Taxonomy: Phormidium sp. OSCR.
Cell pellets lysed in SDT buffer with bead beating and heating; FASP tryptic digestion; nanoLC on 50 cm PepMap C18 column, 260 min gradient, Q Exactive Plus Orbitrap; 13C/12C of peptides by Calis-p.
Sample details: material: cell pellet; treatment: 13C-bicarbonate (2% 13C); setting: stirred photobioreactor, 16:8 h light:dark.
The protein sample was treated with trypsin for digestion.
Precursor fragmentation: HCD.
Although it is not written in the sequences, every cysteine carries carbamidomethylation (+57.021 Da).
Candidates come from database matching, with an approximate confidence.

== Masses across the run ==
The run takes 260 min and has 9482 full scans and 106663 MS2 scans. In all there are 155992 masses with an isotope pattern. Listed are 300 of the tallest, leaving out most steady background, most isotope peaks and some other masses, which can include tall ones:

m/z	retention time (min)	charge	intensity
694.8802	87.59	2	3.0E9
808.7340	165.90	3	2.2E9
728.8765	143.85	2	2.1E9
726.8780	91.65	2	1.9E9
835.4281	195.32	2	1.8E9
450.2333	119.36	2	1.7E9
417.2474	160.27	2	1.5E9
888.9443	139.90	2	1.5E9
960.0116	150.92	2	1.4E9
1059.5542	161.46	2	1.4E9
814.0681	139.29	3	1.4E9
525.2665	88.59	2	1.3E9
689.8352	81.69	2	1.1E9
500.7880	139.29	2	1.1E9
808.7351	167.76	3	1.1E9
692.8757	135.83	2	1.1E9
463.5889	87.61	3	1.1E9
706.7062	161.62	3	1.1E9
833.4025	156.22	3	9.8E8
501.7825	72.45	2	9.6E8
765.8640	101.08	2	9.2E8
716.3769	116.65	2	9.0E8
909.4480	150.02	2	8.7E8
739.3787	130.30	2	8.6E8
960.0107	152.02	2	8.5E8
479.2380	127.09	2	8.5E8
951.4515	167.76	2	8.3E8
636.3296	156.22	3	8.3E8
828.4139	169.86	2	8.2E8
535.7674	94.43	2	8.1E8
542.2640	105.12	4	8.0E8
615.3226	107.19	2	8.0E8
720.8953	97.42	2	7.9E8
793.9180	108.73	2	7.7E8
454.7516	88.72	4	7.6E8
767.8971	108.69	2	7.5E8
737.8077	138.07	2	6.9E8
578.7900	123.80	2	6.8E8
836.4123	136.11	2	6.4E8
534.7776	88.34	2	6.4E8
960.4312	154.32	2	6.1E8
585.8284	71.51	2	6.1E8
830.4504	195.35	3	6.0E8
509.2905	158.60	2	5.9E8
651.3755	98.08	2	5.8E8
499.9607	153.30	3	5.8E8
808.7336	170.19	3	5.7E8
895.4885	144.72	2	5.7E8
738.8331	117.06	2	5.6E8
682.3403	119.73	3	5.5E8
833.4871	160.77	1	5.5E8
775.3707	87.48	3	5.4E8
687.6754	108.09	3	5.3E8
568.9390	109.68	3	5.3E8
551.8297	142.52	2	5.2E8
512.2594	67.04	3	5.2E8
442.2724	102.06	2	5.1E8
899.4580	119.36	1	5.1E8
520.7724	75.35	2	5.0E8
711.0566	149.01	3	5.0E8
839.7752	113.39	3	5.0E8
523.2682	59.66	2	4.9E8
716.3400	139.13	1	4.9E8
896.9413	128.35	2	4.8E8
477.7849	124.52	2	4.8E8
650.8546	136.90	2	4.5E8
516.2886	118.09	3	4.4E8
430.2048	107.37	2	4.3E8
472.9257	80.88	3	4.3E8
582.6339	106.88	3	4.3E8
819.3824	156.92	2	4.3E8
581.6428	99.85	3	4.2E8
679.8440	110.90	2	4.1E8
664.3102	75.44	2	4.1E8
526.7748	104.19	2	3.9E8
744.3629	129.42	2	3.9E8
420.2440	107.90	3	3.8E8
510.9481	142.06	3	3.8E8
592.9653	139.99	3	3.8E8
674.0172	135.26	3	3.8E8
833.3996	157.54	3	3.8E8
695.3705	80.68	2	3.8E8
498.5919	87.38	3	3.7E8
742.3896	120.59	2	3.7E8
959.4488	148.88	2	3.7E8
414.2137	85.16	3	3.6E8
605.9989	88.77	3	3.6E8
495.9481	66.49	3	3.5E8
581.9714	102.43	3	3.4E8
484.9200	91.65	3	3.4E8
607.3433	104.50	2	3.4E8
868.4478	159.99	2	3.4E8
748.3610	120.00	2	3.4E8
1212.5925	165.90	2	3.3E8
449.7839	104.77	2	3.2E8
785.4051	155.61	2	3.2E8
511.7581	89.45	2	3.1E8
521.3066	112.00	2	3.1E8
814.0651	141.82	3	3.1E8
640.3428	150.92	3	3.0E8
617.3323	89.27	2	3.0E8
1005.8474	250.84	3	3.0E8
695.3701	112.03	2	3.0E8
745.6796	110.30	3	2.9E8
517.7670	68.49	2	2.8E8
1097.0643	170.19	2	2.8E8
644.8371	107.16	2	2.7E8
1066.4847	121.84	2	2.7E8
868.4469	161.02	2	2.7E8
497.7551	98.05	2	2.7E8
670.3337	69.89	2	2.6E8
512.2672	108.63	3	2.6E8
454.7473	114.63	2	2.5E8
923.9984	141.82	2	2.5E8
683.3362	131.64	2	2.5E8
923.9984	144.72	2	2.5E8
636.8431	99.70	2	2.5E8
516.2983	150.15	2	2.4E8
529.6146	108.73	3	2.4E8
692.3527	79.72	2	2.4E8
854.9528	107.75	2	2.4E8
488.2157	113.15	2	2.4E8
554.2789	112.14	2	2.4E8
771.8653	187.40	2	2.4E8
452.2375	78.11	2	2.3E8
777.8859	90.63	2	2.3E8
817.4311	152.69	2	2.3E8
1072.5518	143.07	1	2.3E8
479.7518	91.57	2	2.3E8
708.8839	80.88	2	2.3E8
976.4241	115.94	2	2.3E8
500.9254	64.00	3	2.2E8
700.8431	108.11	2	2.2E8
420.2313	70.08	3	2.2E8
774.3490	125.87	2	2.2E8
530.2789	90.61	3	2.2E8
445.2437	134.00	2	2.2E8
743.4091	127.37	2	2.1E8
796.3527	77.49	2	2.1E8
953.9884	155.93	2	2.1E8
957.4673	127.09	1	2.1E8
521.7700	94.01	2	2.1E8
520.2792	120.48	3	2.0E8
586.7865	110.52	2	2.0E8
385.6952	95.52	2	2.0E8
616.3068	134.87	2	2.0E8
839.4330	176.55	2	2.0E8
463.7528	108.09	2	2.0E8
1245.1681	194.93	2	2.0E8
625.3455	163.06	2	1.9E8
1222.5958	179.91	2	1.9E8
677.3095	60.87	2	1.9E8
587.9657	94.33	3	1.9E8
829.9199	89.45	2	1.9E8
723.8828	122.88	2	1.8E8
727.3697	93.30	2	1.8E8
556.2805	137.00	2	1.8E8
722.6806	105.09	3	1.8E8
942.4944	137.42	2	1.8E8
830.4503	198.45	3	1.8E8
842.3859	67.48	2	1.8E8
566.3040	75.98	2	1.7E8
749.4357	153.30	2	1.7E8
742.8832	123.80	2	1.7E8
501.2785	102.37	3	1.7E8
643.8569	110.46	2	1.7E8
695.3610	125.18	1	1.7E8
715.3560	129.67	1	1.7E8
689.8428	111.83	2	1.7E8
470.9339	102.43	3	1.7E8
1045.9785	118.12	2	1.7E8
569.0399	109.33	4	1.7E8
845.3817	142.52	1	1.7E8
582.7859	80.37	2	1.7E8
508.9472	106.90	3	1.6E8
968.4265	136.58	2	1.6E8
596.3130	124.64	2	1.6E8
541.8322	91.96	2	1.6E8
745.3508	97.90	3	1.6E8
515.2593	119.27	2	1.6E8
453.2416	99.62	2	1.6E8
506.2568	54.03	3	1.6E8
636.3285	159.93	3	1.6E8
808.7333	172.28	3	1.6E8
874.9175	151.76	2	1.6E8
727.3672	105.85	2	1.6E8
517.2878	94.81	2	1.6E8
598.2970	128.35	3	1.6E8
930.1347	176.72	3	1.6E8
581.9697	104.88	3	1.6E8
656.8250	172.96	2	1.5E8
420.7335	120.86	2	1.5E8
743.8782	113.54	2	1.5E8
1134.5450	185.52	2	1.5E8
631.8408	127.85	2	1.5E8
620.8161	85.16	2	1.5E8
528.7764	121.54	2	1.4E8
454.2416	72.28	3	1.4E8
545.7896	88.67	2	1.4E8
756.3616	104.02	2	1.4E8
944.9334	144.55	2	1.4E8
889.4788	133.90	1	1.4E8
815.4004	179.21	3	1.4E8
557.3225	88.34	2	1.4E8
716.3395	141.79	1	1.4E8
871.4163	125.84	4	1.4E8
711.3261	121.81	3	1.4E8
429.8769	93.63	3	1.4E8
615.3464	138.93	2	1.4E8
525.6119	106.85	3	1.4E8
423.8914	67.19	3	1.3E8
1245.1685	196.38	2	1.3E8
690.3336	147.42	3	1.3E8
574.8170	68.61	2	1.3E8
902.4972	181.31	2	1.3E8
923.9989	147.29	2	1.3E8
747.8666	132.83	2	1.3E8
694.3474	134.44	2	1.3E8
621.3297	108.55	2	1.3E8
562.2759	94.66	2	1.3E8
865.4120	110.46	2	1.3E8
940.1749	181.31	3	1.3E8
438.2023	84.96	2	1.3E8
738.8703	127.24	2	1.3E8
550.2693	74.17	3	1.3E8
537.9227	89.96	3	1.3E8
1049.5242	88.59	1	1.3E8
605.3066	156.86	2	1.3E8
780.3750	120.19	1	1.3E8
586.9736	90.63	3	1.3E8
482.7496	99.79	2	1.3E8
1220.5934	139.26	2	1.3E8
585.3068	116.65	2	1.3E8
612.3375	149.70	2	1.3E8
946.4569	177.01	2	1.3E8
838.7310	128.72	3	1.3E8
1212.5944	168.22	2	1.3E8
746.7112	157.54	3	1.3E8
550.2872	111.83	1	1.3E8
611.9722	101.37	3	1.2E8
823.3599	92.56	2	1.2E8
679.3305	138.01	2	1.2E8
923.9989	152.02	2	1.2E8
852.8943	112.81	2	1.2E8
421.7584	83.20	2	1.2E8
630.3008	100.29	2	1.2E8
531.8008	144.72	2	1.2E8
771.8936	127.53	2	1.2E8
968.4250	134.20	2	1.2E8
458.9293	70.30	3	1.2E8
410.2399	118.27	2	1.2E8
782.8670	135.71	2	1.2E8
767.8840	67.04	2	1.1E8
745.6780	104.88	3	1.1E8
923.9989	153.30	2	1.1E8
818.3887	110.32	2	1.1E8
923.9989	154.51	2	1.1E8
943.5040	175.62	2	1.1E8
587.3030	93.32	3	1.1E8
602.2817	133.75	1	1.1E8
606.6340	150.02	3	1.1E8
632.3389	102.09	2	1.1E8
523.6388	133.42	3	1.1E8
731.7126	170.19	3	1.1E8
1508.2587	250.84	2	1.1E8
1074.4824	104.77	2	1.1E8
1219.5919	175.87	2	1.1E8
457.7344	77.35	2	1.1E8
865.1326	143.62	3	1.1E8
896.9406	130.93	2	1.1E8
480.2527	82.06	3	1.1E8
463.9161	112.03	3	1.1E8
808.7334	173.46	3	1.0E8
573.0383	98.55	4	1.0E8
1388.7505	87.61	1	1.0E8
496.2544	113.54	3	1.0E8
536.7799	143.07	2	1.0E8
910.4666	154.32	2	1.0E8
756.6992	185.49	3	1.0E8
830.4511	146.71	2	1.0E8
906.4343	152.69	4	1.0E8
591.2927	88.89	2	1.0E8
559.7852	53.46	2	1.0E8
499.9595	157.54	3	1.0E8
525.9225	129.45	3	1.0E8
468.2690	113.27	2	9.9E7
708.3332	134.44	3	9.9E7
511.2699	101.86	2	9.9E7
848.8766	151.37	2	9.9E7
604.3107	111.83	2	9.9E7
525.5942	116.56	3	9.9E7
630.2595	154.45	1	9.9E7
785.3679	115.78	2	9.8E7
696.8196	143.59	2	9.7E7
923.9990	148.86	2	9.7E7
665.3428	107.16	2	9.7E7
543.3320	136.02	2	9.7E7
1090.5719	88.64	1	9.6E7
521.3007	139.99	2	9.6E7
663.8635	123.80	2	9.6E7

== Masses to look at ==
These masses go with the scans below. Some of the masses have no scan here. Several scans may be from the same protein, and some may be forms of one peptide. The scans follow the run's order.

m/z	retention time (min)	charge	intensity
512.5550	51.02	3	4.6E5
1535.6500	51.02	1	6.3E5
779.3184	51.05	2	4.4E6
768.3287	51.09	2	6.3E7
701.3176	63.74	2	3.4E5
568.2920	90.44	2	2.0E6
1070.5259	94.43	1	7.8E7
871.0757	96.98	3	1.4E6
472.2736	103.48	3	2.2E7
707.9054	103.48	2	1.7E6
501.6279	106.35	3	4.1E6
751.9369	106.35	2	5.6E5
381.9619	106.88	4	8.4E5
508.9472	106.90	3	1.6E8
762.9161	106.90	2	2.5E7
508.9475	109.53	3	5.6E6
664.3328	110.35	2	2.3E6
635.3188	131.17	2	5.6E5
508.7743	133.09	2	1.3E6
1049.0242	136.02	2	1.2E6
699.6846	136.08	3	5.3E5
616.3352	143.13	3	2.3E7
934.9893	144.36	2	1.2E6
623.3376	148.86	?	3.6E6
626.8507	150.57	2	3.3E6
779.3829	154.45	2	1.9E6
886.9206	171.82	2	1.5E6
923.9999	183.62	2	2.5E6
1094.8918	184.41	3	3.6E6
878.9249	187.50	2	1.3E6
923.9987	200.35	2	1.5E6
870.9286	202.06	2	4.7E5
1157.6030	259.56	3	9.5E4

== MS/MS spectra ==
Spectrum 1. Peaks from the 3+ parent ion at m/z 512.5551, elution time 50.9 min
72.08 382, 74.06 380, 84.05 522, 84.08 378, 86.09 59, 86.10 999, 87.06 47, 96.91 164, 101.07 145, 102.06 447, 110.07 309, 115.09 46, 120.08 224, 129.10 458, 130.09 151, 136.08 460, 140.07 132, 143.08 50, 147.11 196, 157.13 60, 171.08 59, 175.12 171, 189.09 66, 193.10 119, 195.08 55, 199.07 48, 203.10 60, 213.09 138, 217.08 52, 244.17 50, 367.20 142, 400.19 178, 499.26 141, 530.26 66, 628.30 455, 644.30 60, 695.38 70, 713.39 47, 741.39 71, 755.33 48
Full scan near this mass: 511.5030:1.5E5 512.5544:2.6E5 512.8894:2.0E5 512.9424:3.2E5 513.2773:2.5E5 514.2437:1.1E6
Candidate: ETTESESQNYGYK (90%)
Fragment assignments: 74.06 -> y1^2+; 84.05 -> E-H2O immonium; 84.08 -> K-NH3 immonium; 87.06 -> N immonium; 101.07 -> Q immonium; 102.06 -> a1; 129.10 -> y1-H2O; 130.09 -> y1-NH3; 136.08 -> Y immonium; 147.11 -> y1; 203.10 -> a2; 213.09 -> b2-H2O; 367.20 -> y3; 530.26 -> y4; 644.30 -> y5; 755.33 -> y6-NH3

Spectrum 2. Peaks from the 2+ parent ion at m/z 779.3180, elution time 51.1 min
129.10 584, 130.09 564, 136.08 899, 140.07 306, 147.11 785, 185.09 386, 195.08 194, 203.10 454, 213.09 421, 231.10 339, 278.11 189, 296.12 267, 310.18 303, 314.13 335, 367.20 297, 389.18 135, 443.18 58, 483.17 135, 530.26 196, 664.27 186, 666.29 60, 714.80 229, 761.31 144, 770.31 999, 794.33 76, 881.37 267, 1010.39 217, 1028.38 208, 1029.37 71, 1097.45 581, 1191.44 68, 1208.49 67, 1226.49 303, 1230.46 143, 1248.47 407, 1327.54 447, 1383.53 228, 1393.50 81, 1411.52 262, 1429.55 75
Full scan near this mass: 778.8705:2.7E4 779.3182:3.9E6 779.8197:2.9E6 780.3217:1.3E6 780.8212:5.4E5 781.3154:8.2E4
Candidate: unassigned

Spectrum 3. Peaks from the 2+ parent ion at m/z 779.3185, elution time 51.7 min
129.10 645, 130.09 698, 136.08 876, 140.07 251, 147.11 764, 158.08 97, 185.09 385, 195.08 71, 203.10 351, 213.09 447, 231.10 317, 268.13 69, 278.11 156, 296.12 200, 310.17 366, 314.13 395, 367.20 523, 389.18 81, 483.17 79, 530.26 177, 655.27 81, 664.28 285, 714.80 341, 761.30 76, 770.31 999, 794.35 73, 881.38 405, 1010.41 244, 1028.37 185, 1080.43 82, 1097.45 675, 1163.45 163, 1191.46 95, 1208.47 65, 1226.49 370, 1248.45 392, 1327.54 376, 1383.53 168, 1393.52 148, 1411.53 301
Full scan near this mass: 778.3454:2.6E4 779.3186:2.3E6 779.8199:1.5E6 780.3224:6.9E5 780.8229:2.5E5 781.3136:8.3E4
Candidate: no peptide assigned

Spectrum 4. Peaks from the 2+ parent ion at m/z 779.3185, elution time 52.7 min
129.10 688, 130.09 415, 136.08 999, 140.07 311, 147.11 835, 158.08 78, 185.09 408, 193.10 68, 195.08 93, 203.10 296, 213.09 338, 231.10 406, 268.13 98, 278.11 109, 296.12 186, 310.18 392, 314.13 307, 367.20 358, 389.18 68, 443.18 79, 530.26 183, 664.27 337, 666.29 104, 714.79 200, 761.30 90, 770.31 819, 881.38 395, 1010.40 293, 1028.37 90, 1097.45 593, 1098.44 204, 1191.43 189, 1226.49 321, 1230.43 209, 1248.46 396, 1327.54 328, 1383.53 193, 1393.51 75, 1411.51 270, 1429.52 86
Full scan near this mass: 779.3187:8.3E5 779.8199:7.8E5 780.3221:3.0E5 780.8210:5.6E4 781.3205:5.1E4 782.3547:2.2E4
Candidate: unknown

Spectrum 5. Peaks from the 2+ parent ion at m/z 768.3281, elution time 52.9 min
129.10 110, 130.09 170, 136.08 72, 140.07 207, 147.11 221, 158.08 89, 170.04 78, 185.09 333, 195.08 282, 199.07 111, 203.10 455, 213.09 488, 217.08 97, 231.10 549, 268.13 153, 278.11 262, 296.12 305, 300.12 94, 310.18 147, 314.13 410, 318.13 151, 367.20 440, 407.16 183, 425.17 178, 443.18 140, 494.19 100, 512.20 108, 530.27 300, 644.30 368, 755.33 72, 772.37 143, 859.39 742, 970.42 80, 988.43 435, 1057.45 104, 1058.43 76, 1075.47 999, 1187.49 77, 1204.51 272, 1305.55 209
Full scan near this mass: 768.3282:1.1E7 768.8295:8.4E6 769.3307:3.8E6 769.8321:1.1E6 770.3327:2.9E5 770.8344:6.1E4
The same neutral mass as scan 1, in a different charge state, but 2 min later. The peaks in common include scan 1's y1, y3, y4 and y5.
Candidate: ETTESESQNYGYK (99%)
Fragment assignments: 129.10 -> y1-H2O; 130.09 -> y1-NH3; 136.08 -> Y immonium; 147.11 -> y1; 199.07 -> int. ES-H2O; 203.10 -> a2; 213.09 -> b2-H2O; 217.08 -> int. ES; 231.10 -> b2; 278.11 -> int. NY; 300.12 -> int. TES-H2O; 310.18 -> y2; 314.13 -> b3-H2O; 318.13 -> int. TES; 367.20 -> y3; 443.18 -> b4-H2O; 530.27 -> y4; 644.30 -> y5; 755.33 -> y6-NH3; 772.37 -> y6; 859.39 -> y7; 970.42 -> y8-H2O; 988.43 -> y8; 1057.45 -> y9-H2O; 1075.47 -> y9; 1187.49 -> y10-NH3; 1204.51 -> y10; 1305.55 -> y11

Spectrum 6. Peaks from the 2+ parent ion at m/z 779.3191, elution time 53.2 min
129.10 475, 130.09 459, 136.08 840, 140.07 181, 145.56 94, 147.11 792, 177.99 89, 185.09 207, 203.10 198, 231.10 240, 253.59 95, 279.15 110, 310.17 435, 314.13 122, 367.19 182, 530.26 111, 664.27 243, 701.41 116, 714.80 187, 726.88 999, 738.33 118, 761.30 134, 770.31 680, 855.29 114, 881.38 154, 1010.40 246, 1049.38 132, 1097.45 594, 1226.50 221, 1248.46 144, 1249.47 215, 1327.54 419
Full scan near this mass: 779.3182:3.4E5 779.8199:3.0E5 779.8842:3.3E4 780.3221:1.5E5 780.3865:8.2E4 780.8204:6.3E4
Relative to scan 1, the neutral mass is about 21.98 Da heavier. The peaks in common include scan 1's y1, y3 and y4.
Candidate: ETTESESQNYGYK, carrying a sodium ion in place of a proton (+21.982 Da) at an undetermined site (90%)
Fragment assignments: 129.10 -> y1-H2O; 130.09 -> y1-NH3; 136.08 -> Y immonium; 147.11 -> y1; 203.10 -> a2; 231.10 -> b2; 310.17 -> y2; 314.13 -> b3-H2O; 367.19 -> y3; 530.26 -> y4; 664.27 -> y11^2+; 714.80 -> y12^2+; 770.31 -> precursor-H2O^2+; 1010.40 -> y8; 1097.45 -> y9; 1226.50 -> y10; 1248.46 -> b11; 1249.47 -> b11 isotope; 1327.54 -> y11

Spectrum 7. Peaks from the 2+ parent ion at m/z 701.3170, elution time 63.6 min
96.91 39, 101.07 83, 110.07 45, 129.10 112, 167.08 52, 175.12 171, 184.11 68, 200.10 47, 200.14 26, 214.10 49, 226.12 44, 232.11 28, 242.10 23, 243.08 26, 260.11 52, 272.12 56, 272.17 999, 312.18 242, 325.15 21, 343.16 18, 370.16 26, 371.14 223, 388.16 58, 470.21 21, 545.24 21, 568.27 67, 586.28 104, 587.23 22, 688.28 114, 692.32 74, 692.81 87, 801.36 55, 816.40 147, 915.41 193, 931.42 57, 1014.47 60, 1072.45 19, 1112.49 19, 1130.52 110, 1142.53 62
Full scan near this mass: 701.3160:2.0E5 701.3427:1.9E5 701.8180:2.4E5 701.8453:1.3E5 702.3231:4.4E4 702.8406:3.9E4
Candidate: QMQVNITCDHR (90%)
From: Dihydrolipoamide acetyltransferase component of pyruvate dehydrogenase complex (NIES30_01565, A0A1U7JBX4, Phormidium tenue)
Fragment assignments: 101.07 -> a1; 110.07 -> H immonium; 175.12 -> y1; 232.11 -> a2; 242.10 -> b2-H2O; 243.08 -> b2-NH3; 260.11 -> b2; 312.18 -> y2; 370.16 -> b3-H2O; 371.14 -> b3-NH3; 388.16 -> b3; 470.21 -> b4-NH3; 587.23 -> y4; 688.28 -> y5; 692.32 -> precursor-H2O^2+; 692.81 -> precursor-NH3^2+; 801.36 -> y6; 915.41 -> y7; 1014.47 -> y8; 1072.45 -> b9-H2O; 1142.53 -> y9

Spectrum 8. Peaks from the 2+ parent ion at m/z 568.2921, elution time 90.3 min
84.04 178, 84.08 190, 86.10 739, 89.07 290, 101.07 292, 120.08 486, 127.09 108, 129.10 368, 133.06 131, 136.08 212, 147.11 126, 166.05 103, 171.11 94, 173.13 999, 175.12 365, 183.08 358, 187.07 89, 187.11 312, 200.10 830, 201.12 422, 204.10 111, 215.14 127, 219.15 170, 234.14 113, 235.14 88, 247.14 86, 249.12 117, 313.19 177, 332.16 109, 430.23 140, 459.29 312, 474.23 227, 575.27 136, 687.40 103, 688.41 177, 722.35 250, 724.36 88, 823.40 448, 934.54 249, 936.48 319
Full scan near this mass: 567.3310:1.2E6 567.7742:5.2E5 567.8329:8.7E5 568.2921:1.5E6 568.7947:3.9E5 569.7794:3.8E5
Candidate: AQLTFTPSDR (99%)
Fragment assignments: 84.04 -> Q-NH3 immonium; 86.10 -> L/I immonium; 101.07 -> Q immonium; 120.08 -> F immonium; 175.12 -> y1; 183.08 -> b2-NH3; 200.10 -> b2; 215.14 -> int. LT; 249.12 -> int. TF; 313.19 -> b3; 474.23 -> y4; 722.35 -> y6; 823.40 -> y7; 936.48 -> y8

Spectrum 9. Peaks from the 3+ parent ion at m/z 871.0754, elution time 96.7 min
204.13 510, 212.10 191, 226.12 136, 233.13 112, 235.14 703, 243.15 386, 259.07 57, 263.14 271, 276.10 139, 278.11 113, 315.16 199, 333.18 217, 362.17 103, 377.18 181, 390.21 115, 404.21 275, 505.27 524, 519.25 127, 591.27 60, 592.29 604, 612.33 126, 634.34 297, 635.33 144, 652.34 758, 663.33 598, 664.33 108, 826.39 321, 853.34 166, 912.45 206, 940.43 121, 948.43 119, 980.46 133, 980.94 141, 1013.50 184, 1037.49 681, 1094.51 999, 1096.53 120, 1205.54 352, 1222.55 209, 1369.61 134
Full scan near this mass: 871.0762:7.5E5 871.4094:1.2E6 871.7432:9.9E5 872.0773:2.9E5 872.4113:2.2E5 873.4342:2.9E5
Candidate: VYNKFPYTTQM[Oxidation]QGPNYASTAEGK (99%)
Fragment assignments: 204.13 -> y2; 212.10 -> int. PN; 235.14 -> a2; 243.15 -> int. NK; 263.14 -> b2; 276.10 -> int. QM[Oxidation]; 278.11 -> int. YN; 315.16 -> y3-H2O; 333.18 -> y3; 362.17 -> int. PYT; 377.18 -> b3; 390.21 -> int. NKF; 404.21 -> y4; 505.27 -> b4; 519.25 -> y10^2+; 591.27 -> int. PYTTQ; 592.29 -> y6; 634.34 -> b5-H2O; 652.34 -> b5; 663.33 -> y7; 826.39 -> y8; 912.45 -> b7; 940.43 -> y9; 1013.50 -> b8; 1037.49 -> y10; 1094.51 -> y11; 1096.53 -> b9-H2O; 1205.54 -> y12-NH3; 1222.55 -> y12; 1369.61 -> y13

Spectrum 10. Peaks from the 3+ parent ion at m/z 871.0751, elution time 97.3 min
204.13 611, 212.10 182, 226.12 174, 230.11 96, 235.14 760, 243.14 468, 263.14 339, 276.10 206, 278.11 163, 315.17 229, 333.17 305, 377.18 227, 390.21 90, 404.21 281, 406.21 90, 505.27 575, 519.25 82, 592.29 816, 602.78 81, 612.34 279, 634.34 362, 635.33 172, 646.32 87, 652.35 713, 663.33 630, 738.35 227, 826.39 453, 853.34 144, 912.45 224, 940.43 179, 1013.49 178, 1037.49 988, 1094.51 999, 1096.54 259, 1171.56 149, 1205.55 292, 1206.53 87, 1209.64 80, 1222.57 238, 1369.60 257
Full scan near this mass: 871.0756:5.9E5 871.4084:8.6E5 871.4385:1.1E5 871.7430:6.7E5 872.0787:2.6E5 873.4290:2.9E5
Same precursor as scan 9. Recurring here: that scan's y7, y8, y9, y10, y10^2+, y11, y12 and y13.
Candidate: VYNKFPYTTQM[Oxidation]QGPNYASTAEGK (99%)
Fragment assignments: 204.13 -> y2; 212.10 -> int. PN; 230.11 -> int. TQ; 235.14 -> a2; 243.14 -> int. NK; 263.14 -> b2; 276.10 -> int. QM[Oxidation]; 278.11 -> int. YN; 315.17 -> y3-H2O; 333.17 -> y3; 377.18 -> b3; 390.21 -> int. NKF; 404.21 -> y4; 406.21 -> int. YNK; 505.27 -> b4; 519.25 -> y10^2+; 592.29 -> y6; 602.78 -> y12-H2O^2+; 634.34 -> b5-H2O; 635.33 -> b5-NH3; 652.35 -> b5; 663.33 -> y7; 826.39 -> y8; 912.45 -> b7; 940.43 -> y9; 1013.49 -> b8; 1037.49 -> y10; 1094.51 -> y11; 1096.54 -> b9-H2O; 1205.55 -> y12-NH3; 1222.57 -> y12; 1369.60 -> y13

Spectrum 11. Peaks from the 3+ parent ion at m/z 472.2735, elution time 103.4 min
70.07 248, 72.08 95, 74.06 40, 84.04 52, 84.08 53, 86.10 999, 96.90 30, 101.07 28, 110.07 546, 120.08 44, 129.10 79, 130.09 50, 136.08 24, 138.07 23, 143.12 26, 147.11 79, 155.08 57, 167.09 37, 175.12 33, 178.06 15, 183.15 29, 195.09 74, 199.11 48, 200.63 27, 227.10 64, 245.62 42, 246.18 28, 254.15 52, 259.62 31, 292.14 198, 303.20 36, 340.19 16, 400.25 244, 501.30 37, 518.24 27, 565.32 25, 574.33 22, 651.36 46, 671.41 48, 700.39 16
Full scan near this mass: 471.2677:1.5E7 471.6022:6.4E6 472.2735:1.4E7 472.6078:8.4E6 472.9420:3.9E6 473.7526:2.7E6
Candidate: LPGHPELGLTPGVK (99%)
From: Transketolase (NIES30_13565, A0A1U7J4J2, Phormidium tenue)
Fragment assignments: 70.07 -> P immonium; 72.08 -> V immonium; 74.06 -> y1^2+; 84.04 -> E-H2O immonium; 84.08 -> K-NH3 immonium; 86.10 -> L/I immonium; 110.07 -> H immonium; 129.10 -> y1-H2O; 130.09 -> y1-NH3; 147.11 -> y1; 155.08 -> int. PG; 167.09 -> int. GH-CO; 183.15 -> a2; 195.09 -> int. GH; 199.11 -> int. TP; 200.63 -> y4^2+; 227.10 -> int. PE; 246.18 -> y2; 254.15 -> int. PGV; 292.14 -> int. PGH; 303.20 -> y3; 340.19 -> int. PEL; 400.25 -> y4; 501.30 -> y5; 518.24 -> int. PGHPE; 565.32 -> y11-H2O^2+; 574.33 -> y11^2+; 651.36 -> y13^2+; 671.41 -> y7

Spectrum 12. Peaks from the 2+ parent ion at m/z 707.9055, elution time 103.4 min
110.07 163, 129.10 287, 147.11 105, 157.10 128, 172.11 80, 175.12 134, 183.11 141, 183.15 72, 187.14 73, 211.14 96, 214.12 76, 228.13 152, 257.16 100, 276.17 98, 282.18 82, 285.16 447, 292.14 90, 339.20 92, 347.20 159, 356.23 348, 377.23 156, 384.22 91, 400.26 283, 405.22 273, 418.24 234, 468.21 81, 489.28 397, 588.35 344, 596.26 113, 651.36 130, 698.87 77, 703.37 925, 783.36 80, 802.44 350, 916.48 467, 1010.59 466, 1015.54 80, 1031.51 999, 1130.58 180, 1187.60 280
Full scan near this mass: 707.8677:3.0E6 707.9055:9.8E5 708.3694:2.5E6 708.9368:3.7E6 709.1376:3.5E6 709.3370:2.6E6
The same neutral mass as scan 11, at another charge and at about the same time. Shared peaks include that scan's y1, y4 and y13^2+.
Candidate: LPGHPELGLTPGVK (90%)
From: Transketolase (NIES30_13565, A0A1U7J4J2, Phormidium tenue)
Fragment assignments: 110.07 -> H immonium; 129.10 -> y1-H2O; 147.11 -> y1; 183.15 -> a2; 211.14 -> b2; 377.23 -> a4; 400.26 -> y4; 405.22 -> b4; 651.36 -> y13^2+; 1010.59 -> y10
Likely also present: AGVGVDNVDVAAATR, charge 2, m/z 707.87; its peaks: 175.12 -> y1; 228.13 -> b3; 276.17 -> y2; 285.16 -> b4; 347.20 -> y3; 384.22 -> b5; 418.24 -> y4; 489.28 -> y5; 588.35 -> y6; 703.37 -> y7; 802.44 -> y8; 916.48 -> y9; 1031.51 -> y10; 1130.58 -> y11; 1187.60 -> y12

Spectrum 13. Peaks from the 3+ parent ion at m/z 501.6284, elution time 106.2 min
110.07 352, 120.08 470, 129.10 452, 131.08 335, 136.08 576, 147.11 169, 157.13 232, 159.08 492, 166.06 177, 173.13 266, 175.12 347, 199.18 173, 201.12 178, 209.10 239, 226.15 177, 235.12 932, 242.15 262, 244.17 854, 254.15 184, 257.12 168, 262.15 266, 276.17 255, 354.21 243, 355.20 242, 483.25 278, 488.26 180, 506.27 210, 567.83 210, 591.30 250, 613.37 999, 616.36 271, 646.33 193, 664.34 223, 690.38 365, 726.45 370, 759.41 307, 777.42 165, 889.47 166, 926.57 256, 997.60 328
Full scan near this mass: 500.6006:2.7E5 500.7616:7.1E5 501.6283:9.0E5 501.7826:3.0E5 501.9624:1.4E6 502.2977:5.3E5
Candidate: ASLPHASIILQQPK (99%)
Fragment assignments: 110.07 -> H immonium; 129.10 -> y1-H2O; 131.08 -> a2; 147.11 -> y1; 159.08 -> b2; 173.13 -> int. SL-CO; 201.12 -> int. SL; 209.10 -> int. HA; 226.15 -> y2-H2O; 235.12 -> int. PH; 242.15 -> int. LQ; 244.17 -> y2; 254.15 -> b3-H2O; 257.12 -> int. QQ; 354.21 -> y3-H2O; 355.20 -> y3-NH3; 483.25 -> y4-NH3; 488.26 -> b5-H2O; 506.27 -> b5; 567.83 -> y10^2+; 613.37 -> y5; 616.36 -> y11^2+; 646.33 -> b7-H2O; 664.34 -> b7; 726.45 -> y6; 759.41 -> b8-H2O; 777.42 -> b8; 926.57 -> y8; 997.60 -> y9

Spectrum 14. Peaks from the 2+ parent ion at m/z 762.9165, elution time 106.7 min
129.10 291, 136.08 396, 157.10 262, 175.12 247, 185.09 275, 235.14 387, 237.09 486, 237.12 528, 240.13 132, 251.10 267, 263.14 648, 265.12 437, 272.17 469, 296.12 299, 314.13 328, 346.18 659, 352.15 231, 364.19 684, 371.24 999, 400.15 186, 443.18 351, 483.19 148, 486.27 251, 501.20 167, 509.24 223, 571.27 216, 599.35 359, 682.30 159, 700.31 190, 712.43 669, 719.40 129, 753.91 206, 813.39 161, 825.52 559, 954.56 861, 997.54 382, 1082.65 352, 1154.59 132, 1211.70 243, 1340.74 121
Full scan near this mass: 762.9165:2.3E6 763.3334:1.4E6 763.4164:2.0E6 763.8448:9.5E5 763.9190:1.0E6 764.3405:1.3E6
Candidate: SPEEKEIIIDVPR (99%)
Fragment assignments: 157.10 -> a2; 175.12 -> y1; 185.09 -> b2; 272.17 -> y2; 296.12 -> b3-H2O; 314.13 -> b3; 371.24 -> y3; 443.18 -> b4; 486.27 -> y4; 571.27 -> b5; 599.35 -> y5; 682.30 -> b6-H2O; 700.31 -> b6; 712.43 -> y6; 719.40 -> y12^2+; 753.91 -> precursor-H2O^2+; 813.39 -> b7; 825.52 -> y7; 954.56 -> y8; 1082.65 -> y9; 1154.59 -> b10; 1211.70 -> y10; 1340.74 -> y11

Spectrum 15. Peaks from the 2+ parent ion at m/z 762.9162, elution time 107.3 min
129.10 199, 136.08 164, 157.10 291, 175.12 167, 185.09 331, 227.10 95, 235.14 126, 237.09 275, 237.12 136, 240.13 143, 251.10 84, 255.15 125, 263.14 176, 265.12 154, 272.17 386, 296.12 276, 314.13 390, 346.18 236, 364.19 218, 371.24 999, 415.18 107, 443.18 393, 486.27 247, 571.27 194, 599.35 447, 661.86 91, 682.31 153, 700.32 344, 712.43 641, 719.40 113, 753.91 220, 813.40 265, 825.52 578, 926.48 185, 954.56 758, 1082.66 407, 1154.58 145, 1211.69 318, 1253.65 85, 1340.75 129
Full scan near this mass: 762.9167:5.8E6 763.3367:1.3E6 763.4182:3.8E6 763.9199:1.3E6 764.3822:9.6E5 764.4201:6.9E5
The same precursor as scan 14. Recurring here: scan 14's y5, y6, y7, y8, y9, y10, y11 and y12^2+.
Candidate: SPEEKEIIIDVPR (99%)
Fragment assignments: 157.10 -> a2; 175.12 -> y1; 185.09 -> b2; 227.10 -> int. PE; 255.15 -> y2-NH3; 272.17 -> y2; 296.12 -> b3-H2O; 314.13 -> b3; 371.24 -> y3; 415.18 -> a4; 443.18 -> b4; 486.27 -> y4; 571.27 -> b5; 599.35 -> y5; 661.86 -> y11-H2O^2+; 682.31 -> b6-H2O; 700.32 -> b6; 712.43 -> y6; 719.40 -> y12^2+; 753.91 -> precursor-H2O^2+; 813.40 -> b7; 825.52 -> y7; 926.48 -> b8; 954.56 -> y8; 1082.66 -> y9; 1154.58 -> b10; 1211.69 -> y10; 1253.65 -> b11; 1340.75 -> y11

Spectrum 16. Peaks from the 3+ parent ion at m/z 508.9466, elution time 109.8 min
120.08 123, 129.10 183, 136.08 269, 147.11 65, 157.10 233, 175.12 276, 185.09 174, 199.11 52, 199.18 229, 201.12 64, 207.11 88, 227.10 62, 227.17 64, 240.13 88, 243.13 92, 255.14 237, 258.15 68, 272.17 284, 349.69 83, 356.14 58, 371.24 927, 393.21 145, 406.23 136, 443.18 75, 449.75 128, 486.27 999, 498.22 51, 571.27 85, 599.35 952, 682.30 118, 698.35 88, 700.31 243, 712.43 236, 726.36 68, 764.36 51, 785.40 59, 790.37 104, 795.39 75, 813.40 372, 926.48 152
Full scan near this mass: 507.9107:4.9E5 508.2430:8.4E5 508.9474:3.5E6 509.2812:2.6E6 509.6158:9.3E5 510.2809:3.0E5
Same neutral mass as scan 15, in a different charge state, but 3 min later. Shared peaks include scan 15's b7, b8, y1, y2, y3, y4, y5 and y6.
Candidate: SPEEKEIIIDVPR (99%)
Fragment assignments: 157.10 -> a2; 175.12 -> y1; 185.09 -> b2; 199.11 -> int. PE-CO; 199.18 -> int. II-CO; 227.10 -> int. PE; 227.17 -> int. II; 240.13 -> int. EK-H2O; 243.13 -> int. EI; 255.14 -> y2-NH3; 258.15 -> int. EK; 272.17 -> y2; 356.14 -> int. PEE; 371.24 -> y3; 443.18 -> b4; 486.27 -> y4; 571.27 -> b5; 599.35 -> y5; 682.30 -> b6-H2O; 700.31 -> b6; 712.43 -> y6; 726.36 -> int. PEEKEI; 785.40 -> a7; 795.39 -> b7-H2O; 813.40 -> b7; 926.48 -> b8

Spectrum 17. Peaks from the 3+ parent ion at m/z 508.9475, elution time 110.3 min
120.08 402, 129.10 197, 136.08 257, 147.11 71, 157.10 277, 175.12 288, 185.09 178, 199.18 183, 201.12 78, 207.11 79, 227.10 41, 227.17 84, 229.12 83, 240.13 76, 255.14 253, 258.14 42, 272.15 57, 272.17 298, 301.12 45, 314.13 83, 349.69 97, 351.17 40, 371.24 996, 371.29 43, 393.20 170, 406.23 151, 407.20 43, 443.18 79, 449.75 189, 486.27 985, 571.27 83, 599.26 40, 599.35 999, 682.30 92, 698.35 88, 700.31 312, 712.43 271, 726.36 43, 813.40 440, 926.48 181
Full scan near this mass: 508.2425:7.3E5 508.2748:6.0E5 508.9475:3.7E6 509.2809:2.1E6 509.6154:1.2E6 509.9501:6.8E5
Same neutral mass as scan 14, in a different charge state, but 4 min later. Shared peaks include scan 14's b6, b7, y1, y2, y3, y4, y5 and y6.
Candidate: SPEEKEIIIDVPR (99%)
Fragment assignments: 157.10 -> a2; 175.12 -> y1; 185.09 -> b2; 199.18 -> int. II-CO; 201.12 -> int. ID-CO; 227.10 -> int. PE; 227.17 -> int. II; 229.12 -> int. ID; 240.13 -> int. EK-H2O; 255.14 -> y2-NH3; 258.14 -> int. EK; 272.17 -> y2; 314.13 -> b3; 371.24 -> y3; 407.20 -> b7^2+; 443.18 -> b4; 486.27 -> y4; 571.27 -> b5; 599.35 -> y5; 682.30 -> b6-H2O; 700.31 -> b6; 712.43 -> y6; 726.36 -> int. PEEKEI; 813.40 -> b7; 926.48 -> b8

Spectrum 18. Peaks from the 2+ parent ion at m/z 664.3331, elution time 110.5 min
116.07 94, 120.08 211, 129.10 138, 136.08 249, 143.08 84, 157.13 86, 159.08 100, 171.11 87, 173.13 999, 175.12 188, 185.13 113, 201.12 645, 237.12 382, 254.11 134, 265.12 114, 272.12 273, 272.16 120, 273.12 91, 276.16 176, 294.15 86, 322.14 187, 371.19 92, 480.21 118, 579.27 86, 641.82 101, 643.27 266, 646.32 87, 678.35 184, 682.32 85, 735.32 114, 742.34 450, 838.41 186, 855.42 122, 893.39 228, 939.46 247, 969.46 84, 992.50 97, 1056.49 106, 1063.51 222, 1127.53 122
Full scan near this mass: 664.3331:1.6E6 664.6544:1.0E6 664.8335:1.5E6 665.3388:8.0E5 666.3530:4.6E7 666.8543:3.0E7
Candidate: SLASNIVYDAM[Oxidation]K (99%)
Fragment assignments: 129.10 -> y1-H2O; 136.08 -> Y immonium; 157.13 -> int. LA-CO; 159.08 -> int. AS; 173.13 -> a2; 185.13 -> int. LA; 201.12 -> b2; 272.16 -> b3; 294.15 -> y2; 480.21 -> y4; 579.27 -> y5-CH4SO; 643.27 -> y5; 678.35 -> y6-CH4SO; 742.34 -> y6; 838.41 -> y7-NH3; 855.42 -> y7; 969.46 -> y8; 992.50 -> y9-CH4SO; 1056.49 -> y9; 1127.53 -> y10

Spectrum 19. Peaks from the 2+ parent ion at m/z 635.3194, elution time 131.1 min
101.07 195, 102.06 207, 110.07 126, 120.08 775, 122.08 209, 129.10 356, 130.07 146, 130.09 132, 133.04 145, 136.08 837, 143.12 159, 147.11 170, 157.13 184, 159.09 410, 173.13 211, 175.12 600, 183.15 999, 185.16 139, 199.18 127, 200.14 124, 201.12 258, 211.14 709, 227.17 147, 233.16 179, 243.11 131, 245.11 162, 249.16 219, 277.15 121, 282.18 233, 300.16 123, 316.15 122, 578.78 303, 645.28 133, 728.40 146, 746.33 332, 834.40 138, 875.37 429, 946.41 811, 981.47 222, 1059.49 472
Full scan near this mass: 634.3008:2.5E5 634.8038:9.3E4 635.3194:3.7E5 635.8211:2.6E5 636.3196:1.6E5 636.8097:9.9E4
Candidate: LPLAETYCFR (99%)
Fragment assignments: 102.06 -> E immonium; 120.08 -> F immonium; 133.04 -> C(cam) immonium; 136.08 -> Y immonium; 175.12 -> y1; 183.15 -> a2; 211.14 -> b2; 282.18 -> int. PLA; 578.78 -> y9^2+; 645.28 -> y4; 746.33 -> y5; 875.37 -> y6; 946.41 -> y7; 1059.49 -> y8

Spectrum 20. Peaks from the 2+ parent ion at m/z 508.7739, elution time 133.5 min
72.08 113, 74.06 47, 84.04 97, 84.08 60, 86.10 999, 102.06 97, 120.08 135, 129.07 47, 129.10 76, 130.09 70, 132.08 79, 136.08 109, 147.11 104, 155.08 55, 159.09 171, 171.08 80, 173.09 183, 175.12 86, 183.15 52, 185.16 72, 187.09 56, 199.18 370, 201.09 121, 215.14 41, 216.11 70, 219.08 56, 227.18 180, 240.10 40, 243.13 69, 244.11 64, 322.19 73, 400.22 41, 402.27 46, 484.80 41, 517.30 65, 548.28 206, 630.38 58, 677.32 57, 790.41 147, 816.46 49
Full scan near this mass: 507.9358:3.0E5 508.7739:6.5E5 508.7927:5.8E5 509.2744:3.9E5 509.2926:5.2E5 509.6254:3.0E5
Candidate: AEWLDLAAK (99%)
Fragment assignments: 84.04 -> E-H2O immonium; 84.08 -> K-NH3 immonium; 86.10 -> L/I immonium; 102.06 -> E immonium; 129.10 -> y1-H2O; 130.09 -> y1-NH3; 147.11 -> y1; 159.09 -> W immonium; 173.09 -> a2; 201.09 -> b2; 400.22 -> y7-NH3^2+; 402.27 -> y4; 517.30 -> y5; 630.38 -> y6; 816.46 -> y7

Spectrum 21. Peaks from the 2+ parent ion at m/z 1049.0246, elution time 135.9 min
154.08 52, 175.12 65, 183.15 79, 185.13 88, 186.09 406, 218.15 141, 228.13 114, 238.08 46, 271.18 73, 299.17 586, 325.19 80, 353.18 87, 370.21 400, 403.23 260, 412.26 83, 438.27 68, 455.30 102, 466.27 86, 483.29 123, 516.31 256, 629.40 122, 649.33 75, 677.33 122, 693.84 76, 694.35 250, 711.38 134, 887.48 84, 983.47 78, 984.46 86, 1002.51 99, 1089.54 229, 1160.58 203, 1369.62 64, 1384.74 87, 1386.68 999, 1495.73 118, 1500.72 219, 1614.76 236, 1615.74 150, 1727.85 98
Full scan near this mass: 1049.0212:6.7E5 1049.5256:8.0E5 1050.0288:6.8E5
Candidate: ANIALNNPEASDEEIINAAK (99%)
Fragment assignments: 185.13 -> int. IA; 186.09 -> b2; 218.15 -> y2; 228.13 -> int. NI; 271.18 -> a3; 299.17 -> b3; 353.18 -> b4-NH3; 370.21 -> b4; 403.23 -> y4; 412.26 -> int. NIAL; 455.30 -> a5; 466.27 -> b5-NH3; 483.29 -> b5; 516.31 -> y5; 629.40 -> y6; 693.84 -> y13^2+; 694.35 -> b7-NH3; 711.38 -> b7; 887.48 -> y8; 1002.51 -> y9; 1089.54 -> y10; 1160.58 -> y11; 1386.68 -> y13; 1500.72 -> y14; 1614.76 -> y15; 1727.85 -> y16

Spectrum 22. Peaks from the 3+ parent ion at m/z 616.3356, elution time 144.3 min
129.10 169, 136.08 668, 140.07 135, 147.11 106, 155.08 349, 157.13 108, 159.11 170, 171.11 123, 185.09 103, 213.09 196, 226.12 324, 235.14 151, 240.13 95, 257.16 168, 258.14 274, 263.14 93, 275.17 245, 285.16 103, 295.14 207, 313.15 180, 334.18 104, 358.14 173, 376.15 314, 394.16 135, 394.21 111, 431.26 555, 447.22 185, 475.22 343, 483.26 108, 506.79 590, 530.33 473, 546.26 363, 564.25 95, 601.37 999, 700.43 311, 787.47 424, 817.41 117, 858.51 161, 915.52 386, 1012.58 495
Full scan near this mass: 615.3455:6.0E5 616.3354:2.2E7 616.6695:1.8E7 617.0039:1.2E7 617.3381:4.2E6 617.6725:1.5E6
Candidate: ETYVALGTPGASVAVGVQK (99%)
Fragment assignments: 129.10 -> y1-H2O; 136.08 -> Y immonium; 147.11 -> y1; 155.08 -> int. PG; 171.11 -> int. VA; 213.09 -> b2-H2O; 226.12 -> int. PGA; 235.14 -> int. YV-CO; 257.16 -> y2-H2O; 258.14 -> y2-NH3; 263.14 -> int. YV; 275.17 -> y2; 285.16 -> int. GVQ; 313.15 -> int. GTPG; 334.18 -> int. YVA; 376.15 -> b3-H2O; 394.16 -> b3; 431.26 -> y4; 475.22 -> b4-H2O; 483.26 -> int. PGASVA; 506.79 -> y11^2+; 530.33 -> y5; 546.26 -> b5-H2O; 601.37 -> y6; 700.43 -> y7; 787.47 -> y8; 817.41 -> b8-H2O; 858.51 -> y9; 915.52 -> y10; 1012.58 -> y11

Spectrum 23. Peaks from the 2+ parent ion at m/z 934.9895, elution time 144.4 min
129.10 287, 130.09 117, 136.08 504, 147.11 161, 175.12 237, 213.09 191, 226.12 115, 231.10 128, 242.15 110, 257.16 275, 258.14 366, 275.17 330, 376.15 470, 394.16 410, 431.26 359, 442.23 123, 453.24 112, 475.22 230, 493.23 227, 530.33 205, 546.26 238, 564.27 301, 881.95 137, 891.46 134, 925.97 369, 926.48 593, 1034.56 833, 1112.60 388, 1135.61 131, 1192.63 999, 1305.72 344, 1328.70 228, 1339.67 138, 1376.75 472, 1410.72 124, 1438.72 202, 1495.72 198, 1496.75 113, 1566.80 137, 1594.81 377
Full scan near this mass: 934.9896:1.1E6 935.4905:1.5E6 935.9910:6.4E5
Candidate: no confident match

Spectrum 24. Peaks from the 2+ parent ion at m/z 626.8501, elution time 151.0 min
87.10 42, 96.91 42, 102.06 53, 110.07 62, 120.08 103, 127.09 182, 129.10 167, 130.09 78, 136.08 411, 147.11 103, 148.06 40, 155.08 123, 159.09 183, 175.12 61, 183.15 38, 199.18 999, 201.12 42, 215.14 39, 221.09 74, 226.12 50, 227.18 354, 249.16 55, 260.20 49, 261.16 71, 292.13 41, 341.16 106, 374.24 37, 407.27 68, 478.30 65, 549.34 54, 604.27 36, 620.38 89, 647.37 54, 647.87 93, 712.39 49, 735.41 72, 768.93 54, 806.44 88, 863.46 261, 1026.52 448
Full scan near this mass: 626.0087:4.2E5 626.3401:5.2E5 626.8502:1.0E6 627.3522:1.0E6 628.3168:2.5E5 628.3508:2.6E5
Candidate: IIYGADAAAFLK (99%)
From: Dihydrolipoamide acetyltransferase component of pyruvate dehydrogenase complex (NIES30_01565, A0A1U7JBX4, Phormidium tenue)
Fragment assignments: 120.08 -> F immonium; 129.10 -> y1-H2O; 130.09 -> y1-NH3; 136.08 -> Y immonium; 147.11 -> y1; 199.18 -> a2; 221.09 -> int. YG; 227.18 -> b2; 260.20 -> y2; 292.13 -> int. YGA; 407.27 -> y3; 478.30 -> y4; 549.34 -> y5; 620.38 -> y6; 735.41 -> y7; 806.44 -> y8; 863.46 -> y9; 1026.52 -> y10

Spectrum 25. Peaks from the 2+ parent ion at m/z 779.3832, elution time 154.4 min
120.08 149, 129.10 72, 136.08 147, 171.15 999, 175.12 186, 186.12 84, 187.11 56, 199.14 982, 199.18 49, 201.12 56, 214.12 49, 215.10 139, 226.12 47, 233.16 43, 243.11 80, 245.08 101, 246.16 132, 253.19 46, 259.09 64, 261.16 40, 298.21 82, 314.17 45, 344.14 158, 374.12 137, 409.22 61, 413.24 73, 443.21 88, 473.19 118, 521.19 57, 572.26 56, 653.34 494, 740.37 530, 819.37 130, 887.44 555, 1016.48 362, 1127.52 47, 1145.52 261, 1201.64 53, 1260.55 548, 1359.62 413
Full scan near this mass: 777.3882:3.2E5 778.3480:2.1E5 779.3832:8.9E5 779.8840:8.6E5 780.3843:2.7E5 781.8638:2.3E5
Candidate: VVVDEEFSPFYAR (99%)
Fragment assignments: 120.08 -> F immonium; 136.08 -> Y immonium; 171.15 -> a2; 175.12 -> y1; 187.11 -> int. VD-CO; 199.14 -> b2; 215.10 -> int. VD; 245.08 -> int. DE; 246.16 -> y2; 259.09 -> int. EE; 298.21 -> b3; 314.17 -> int. VVD; 344.14 -> int. VDE; 374.12 -> int. DEE; 409.22 -> y3; 413.24 -> b4; 443.21 -> int. VVDE; 473.19 -> int. VDEE; 521.19 -> int. DEEF; 653.34 -> y5; 740.37 -> y6; 887.44 -> y7; 1016.48 -> y8; 1127.52 -> y9-H2O; 1145.52 -> y9; 1260.55 -> y10; 1359.62 -> y11

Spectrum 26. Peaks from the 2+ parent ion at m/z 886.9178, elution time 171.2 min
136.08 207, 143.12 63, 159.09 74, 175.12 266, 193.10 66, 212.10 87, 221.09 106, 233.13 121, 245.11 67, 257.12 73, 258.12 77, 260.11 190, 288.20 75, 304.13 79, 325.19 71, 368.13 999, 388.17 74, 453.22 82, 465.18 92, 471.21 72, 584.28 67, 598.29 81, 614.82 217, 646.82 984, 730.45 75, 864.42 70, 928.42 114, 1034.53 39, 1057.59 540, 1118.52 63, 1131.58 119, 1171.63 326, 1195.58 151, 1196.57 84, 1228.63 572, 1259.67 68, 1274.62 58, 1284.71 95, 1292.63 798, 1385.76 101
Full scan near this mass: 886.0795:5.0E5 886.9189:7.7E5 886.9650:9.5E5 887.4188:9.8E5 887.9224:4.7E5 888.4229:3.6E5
Candidate: GYM[Oxidation]IPPGLGFISM[Oxidation]SDR (90%)
Fragment assignments: 136.08 -> Y immonium; 175.12 -> y1; 193.10 -> a2; 221.09 -> b2; 304.13 -> b3-CH4SO; 325.19 -> int. PGLG; 368.13 -> b3; 598.29 -> y11^2+; 614.82 -> y12-CH4SO^2+; 646.82 -> y12^2+; 864.42 -> y8-CH4SO; 928.42 -> y8; 1131.58 -> y11-CH4SO; 1195.58 -> y11; 1228.63 -> y12-CH4SO; 1274.62 -> y12-H2O; 1292.63 -> y12

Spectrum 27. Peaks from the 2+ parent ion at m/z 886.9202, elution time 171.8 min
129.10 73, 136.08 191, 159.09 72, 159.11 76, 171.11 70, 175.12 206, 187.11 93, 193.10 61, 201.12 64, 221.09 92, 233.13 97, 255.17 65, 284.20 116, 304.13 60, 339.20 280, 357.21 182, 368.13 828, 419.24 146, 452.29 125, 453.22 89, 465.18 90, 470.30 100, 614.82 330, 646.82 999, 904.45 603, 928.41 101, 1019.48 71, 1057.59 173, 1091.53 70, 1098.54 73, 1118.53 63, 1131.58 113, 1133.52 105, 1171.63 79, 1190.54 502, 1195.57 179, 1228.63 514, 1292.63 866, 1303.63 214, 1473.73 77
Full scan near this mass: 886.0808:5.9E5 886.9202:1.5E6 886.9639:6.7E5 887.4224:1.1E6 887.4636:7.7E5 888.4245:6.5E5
The same precursor as scan 26. Shared peaks include scan 26's b2, b3, y1, y8, y11, y12 and y12^2+.
Candidate: GYM[Oxidation]IPPGLGFISM[Oxidation]SDR (90%)
Fragment assignments: 136.08 -> Y immonium; 171.11 -> int. GL; 175.12 -> y1; 193.10 -> a2; 201.12 -> int. IS; 221.09 -> b2; 304.13 -> b3-CH4SO; 368.13 -> b3; 614.82 -> y12-CH4SO^2+; 646.82 -> y12^2+; 928.41 -> y8; 1131.58 -> y11-CH4SO; 1195.57 -> y11; 1228.63 -> y12-CH4SO; 1292.63 -> y12

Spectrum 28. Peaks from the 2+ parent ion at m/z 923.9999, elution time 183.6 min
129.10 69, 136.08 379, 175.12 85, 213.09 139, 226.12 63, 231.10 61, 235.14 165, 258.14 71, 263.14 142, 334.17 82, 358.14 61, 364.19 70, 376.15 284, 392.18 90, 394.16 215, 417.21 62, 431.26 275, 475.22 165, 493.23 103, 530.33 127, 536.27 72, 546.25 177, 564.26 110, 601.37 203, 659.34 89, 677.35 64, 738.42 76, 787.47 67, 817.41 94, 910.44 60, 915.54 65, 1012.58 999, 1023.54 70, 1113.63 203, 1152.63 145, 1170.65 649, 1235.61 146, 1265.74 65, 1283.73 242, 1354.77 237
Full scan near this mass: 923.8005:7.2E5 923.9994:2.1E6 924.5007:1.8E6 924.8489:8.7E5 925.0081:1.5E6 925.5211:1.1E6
The same neutral mass as scan 22, at another charge, but 39 min later. The peaks in common include scan 22's b3, y4, y5, y6, y8 and y11.
Candidate: ETYVALGTPGASVAVGVQK (99%)
Fragment assignments: 129.10 -> y1-H2O; 136.08 -> Y immonium; 213.09 -> b2-H2O; 226.12 -> int. PGA; 231.10 -> b2; 235.14 -> int. YV-CO; 258.14 -> y2-NH3; 263.14 -> int. YV; 334.17 -> int. YVA; 364.19 -> int. TYV; 376.15 -> b3-H2O; 394.16 -> b3; 431.26 -> y4; 475.22 -> b4-H2O; 493.23 -> b4; 530.33 -> y5; 536.27 -> a5; 546.25 -> b5-H2O; 564.26 -> b5; 601.37 -> y6; 659.34 -> b6-H2O; 677.35 -> b6; 787.47 -> y8; 817.41 -> b8-H2O; 1012.58 -> y11; 1113.63 -> y12; 1152.63 -> y13-H2O; 1170.65 -> y13; 1283.73 -> y14; 1354.77 -> y15

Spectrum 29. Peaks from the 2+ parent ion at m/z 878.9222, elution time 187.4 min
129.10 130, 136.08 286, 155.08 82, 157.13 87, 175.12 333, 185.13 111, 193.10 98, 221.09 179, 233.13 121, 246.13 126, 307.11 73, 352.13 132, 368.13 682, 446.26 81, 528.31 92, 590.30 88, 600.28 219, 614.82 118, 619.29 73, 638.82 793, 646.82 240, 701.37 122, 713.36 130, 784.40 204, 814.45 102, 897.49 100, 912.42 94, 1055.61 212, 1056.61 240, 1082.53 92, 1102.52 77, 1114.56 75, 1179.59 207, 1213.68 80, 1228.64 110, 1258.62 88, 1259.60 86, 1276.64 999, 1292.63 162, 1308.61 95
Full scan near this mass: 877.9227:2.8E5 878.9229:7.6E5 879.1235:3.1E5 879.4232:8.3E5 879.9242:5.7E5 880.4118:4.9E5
Against scan 26, the neutral mass is about 15.99 Da lighter. Shared peaks include that scan's b2, b3 and y1. Shifted by that mass, divided by the ion's charge: that scan's y8 to 912.42, y11 to 1179.59, y11^2+ to 590.30, y12 to 1276.64, y12^2+ to 638.82.
Candidate: GYM[Oxidation]IPPGLGFISMSDR (90%)
Fragment assignments: 136.08 -> Y immonium; 155.08 -> int. PG; 175.12 -> y1; 193.10 -> a2; 221.09 -> b2; 368.13 -> b3; 590.30 -> y11^2+; 638.82 -> y12^2+; 912.42 -> y8; 1082.53 -> y10; 1179.59 -> y11; 1258.62 -> y12-H2O; 1259.60 -> y12-NH3; 1276.64 -> y12

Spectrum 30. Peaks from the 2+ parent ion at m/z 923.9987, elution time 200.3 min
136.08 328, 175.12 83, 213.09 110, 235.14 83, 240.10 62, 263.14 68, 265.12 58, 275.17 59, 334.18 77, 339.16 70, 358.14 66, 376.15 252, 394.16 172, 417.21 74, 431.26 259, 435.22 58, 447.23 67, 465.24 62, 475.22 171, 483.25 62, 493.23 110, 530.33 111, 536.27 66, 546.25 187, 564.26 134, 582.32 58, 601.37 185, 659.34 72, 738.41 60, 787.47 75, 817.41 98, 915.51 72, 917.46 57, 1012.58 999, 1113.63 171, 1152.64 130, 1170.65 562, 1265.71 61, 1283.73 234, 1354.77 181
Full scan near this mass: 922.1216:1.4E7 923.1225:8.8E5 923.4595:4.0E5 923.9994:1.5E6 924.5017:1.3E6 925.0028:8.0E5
Same neutral mass as scan 22, in a different charge state, but 56 min later. The peaks in common include that scan's b3, y2, y4, y5, y6, y8 and y11.
Candidate: ETYVALGTPGASVAVGVQK (99%)
Fragment assignments: 136.08 -> Y immonium; 213.09 -> b2-H2O; 235.14 -> int. YV-CO; 263.14 -> int. YV; 265.12 -> int. TY; 275.17 -> y2; 376.15 -> b3-H2O; 394.16 -> b3; 431.26 -> y4; 435.22 -> int. TYVA; 465.24 -> a4; 475.22 -> b4-H2O; 483.25 -> int. PGASVA; 493.23 -> b4; 530.33 -> y5; 536.27 -> a5; 546.25 -> b5-H2O; 564.26 -> b5; 601.37 -> y6; 659.34 -> b6-H2O; 787.47 -> y8; 817.41 -> b8-H2O; 1012.58 -> y11; 1113.63 -> y12; 1152.64 -> y13-H2O; 1170.65 -> y13; 1265.71 -> y14-H2O; 1283.73 -> y14; 1354.77 -> y15

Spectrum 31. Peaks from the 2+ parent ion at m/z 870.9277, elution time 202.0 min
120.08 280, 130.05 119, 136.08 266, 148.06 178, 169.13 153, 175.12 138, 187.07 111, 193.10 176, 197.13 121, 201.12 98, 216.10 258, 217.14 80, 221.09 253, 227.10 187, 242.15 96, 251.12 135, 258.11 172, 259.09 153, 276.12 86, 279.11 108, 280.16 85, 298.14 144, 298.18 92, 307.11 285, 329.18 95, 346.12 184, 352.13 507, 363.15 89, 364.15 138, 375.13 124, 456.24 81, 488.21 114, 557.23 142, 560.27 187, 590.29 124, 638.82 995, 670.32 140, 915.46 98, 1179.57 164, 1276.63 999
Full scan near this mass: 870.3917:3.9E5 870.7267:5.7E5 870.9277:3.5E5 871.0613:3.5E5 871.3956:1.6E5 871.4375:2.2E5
Against scan 29, the neutral mass is about 15.99 Da lighter. The peaks in common include scan 29's b2, y1, y11, y11^2+, y12 and y12^2+. Shifted by that mass: that scan's b3 to 352.13.
Candidate: GYMIPPGLGFISMSDR (90%)
Fragment assignments: 120.08 -> F immonium; 136.08 -> Y immonium; 175.12 -> y1; 193.10 -> a2; 201.12 -> int. IS; 221.09 -> b2; 352.13 -> b3; 590.29 -> y11^2+; 638.82 -> y12^2+; 1179.57 -> y11; 1276.63 -> y12

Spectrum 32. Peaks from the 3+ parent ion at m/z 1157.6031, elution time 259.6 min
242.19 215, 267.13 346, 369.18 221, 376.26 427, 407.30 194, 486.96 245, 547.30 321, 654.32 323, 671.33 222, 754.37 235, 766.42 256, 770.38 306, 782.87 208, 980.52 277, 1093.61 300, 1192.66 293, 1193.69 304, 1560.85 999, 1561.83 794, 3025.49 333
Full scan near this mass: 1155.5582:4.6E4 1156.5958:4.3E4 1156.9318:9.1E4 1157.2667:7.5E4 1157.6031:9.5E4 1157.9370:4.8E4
Candidate: not identified

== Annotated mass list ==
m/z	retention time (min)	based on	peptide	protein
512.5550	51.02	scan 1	ETTESESQNYGYK	-
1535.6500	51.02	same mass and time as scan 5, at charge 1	ETTESESQNYGYK	-
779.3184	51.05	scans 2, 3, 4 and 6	ETTESESQNYGYK with a sodium ion in place of a proton (+21.982 Da); the site is not settled	-
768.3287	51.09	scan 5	ETTESESQNYGYK	-
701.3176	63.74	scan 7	QMQVNITCDHR	Dihydrolipoamide acetyltransferase component of pyruvate dehydrogenase complex (A0A1U7JBX4)
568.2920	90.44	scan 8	AQLTFTPSDR	-
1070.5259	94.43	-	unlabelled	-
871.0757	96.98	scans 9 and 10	VYNKFPYTTQM[Oxidation]QGPNYASTAEGK	-
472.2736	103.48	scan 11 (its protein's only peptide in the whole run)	LPGHPELGLTPGVK	Transketolase (A0A1U7J4J2) (rests on one peptide)
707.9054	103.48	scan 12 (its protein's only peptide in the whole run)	LPGHPELGLTPGVK	Transketolase (A0A1U7J4J2) (rests on one peptide)
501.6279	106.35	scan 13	ASLPHASIILQQPK	-
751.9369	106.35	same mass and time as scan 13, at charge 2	ASLPHASIILQQPK	-
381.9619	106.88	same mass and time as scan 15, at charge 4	SPEEKEIIIDVPR	-
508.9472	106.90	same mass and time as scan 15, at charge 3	SPEEKEIIIDVPR	-
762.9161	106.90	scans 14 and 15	SPEEKEIIIDVPR	-
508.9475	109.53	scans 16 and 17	SPEEKEIIIDVPR	-
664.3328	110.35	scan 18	SLASNIVYDAM[Oxidation]K	-
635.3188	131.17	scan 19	LPLAETYCFR	-
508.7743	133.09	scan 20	AEWLDLAAK	-
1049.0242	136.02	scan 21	ANIALNNPEASDEEIINAAK	-
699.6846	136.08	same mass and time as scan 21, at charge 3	ANIALNNPEASDEEIINAAK	-
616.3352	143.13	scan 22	ETYVALGTPGASVAVGVQK	-
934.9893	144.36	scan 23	unlabelled	-
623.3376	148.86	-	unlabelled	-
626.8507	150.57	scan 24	IIYGADAAAFLK	Dihydrolipoamide acetyltransferase component of pyruvate dehydrogenase complex (A0A1U7JBX4)
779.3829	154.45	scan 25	VVVDEEFSPFYAR	-
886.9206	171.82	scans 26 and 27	GYM[Oxidation]IPPGLGFISM[Oxidation]SDR	-
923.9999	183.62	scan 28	ETYVALGTPGASVAVGVQK	-
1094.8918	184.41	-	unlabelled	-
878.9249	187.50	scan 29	GYM[Oxidation]IPPGLGFISMSDR	-
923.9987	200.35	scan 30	ETYVALGTPGASVAVGVQK	-
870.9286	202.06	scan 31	GYMIPPGLGFISMSDR	-
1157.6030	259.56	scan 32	unlabelled	-

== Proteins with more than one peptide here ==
- Scans 7 and 24: 2 peptides of Dihydrolipoamide acetyltransferase component of pyruvate dehydrogenase complex (NIES30_01565, A0A1U7JBX4, Phormidium tenue). These scans cover residues 402-424 of its 439 residues.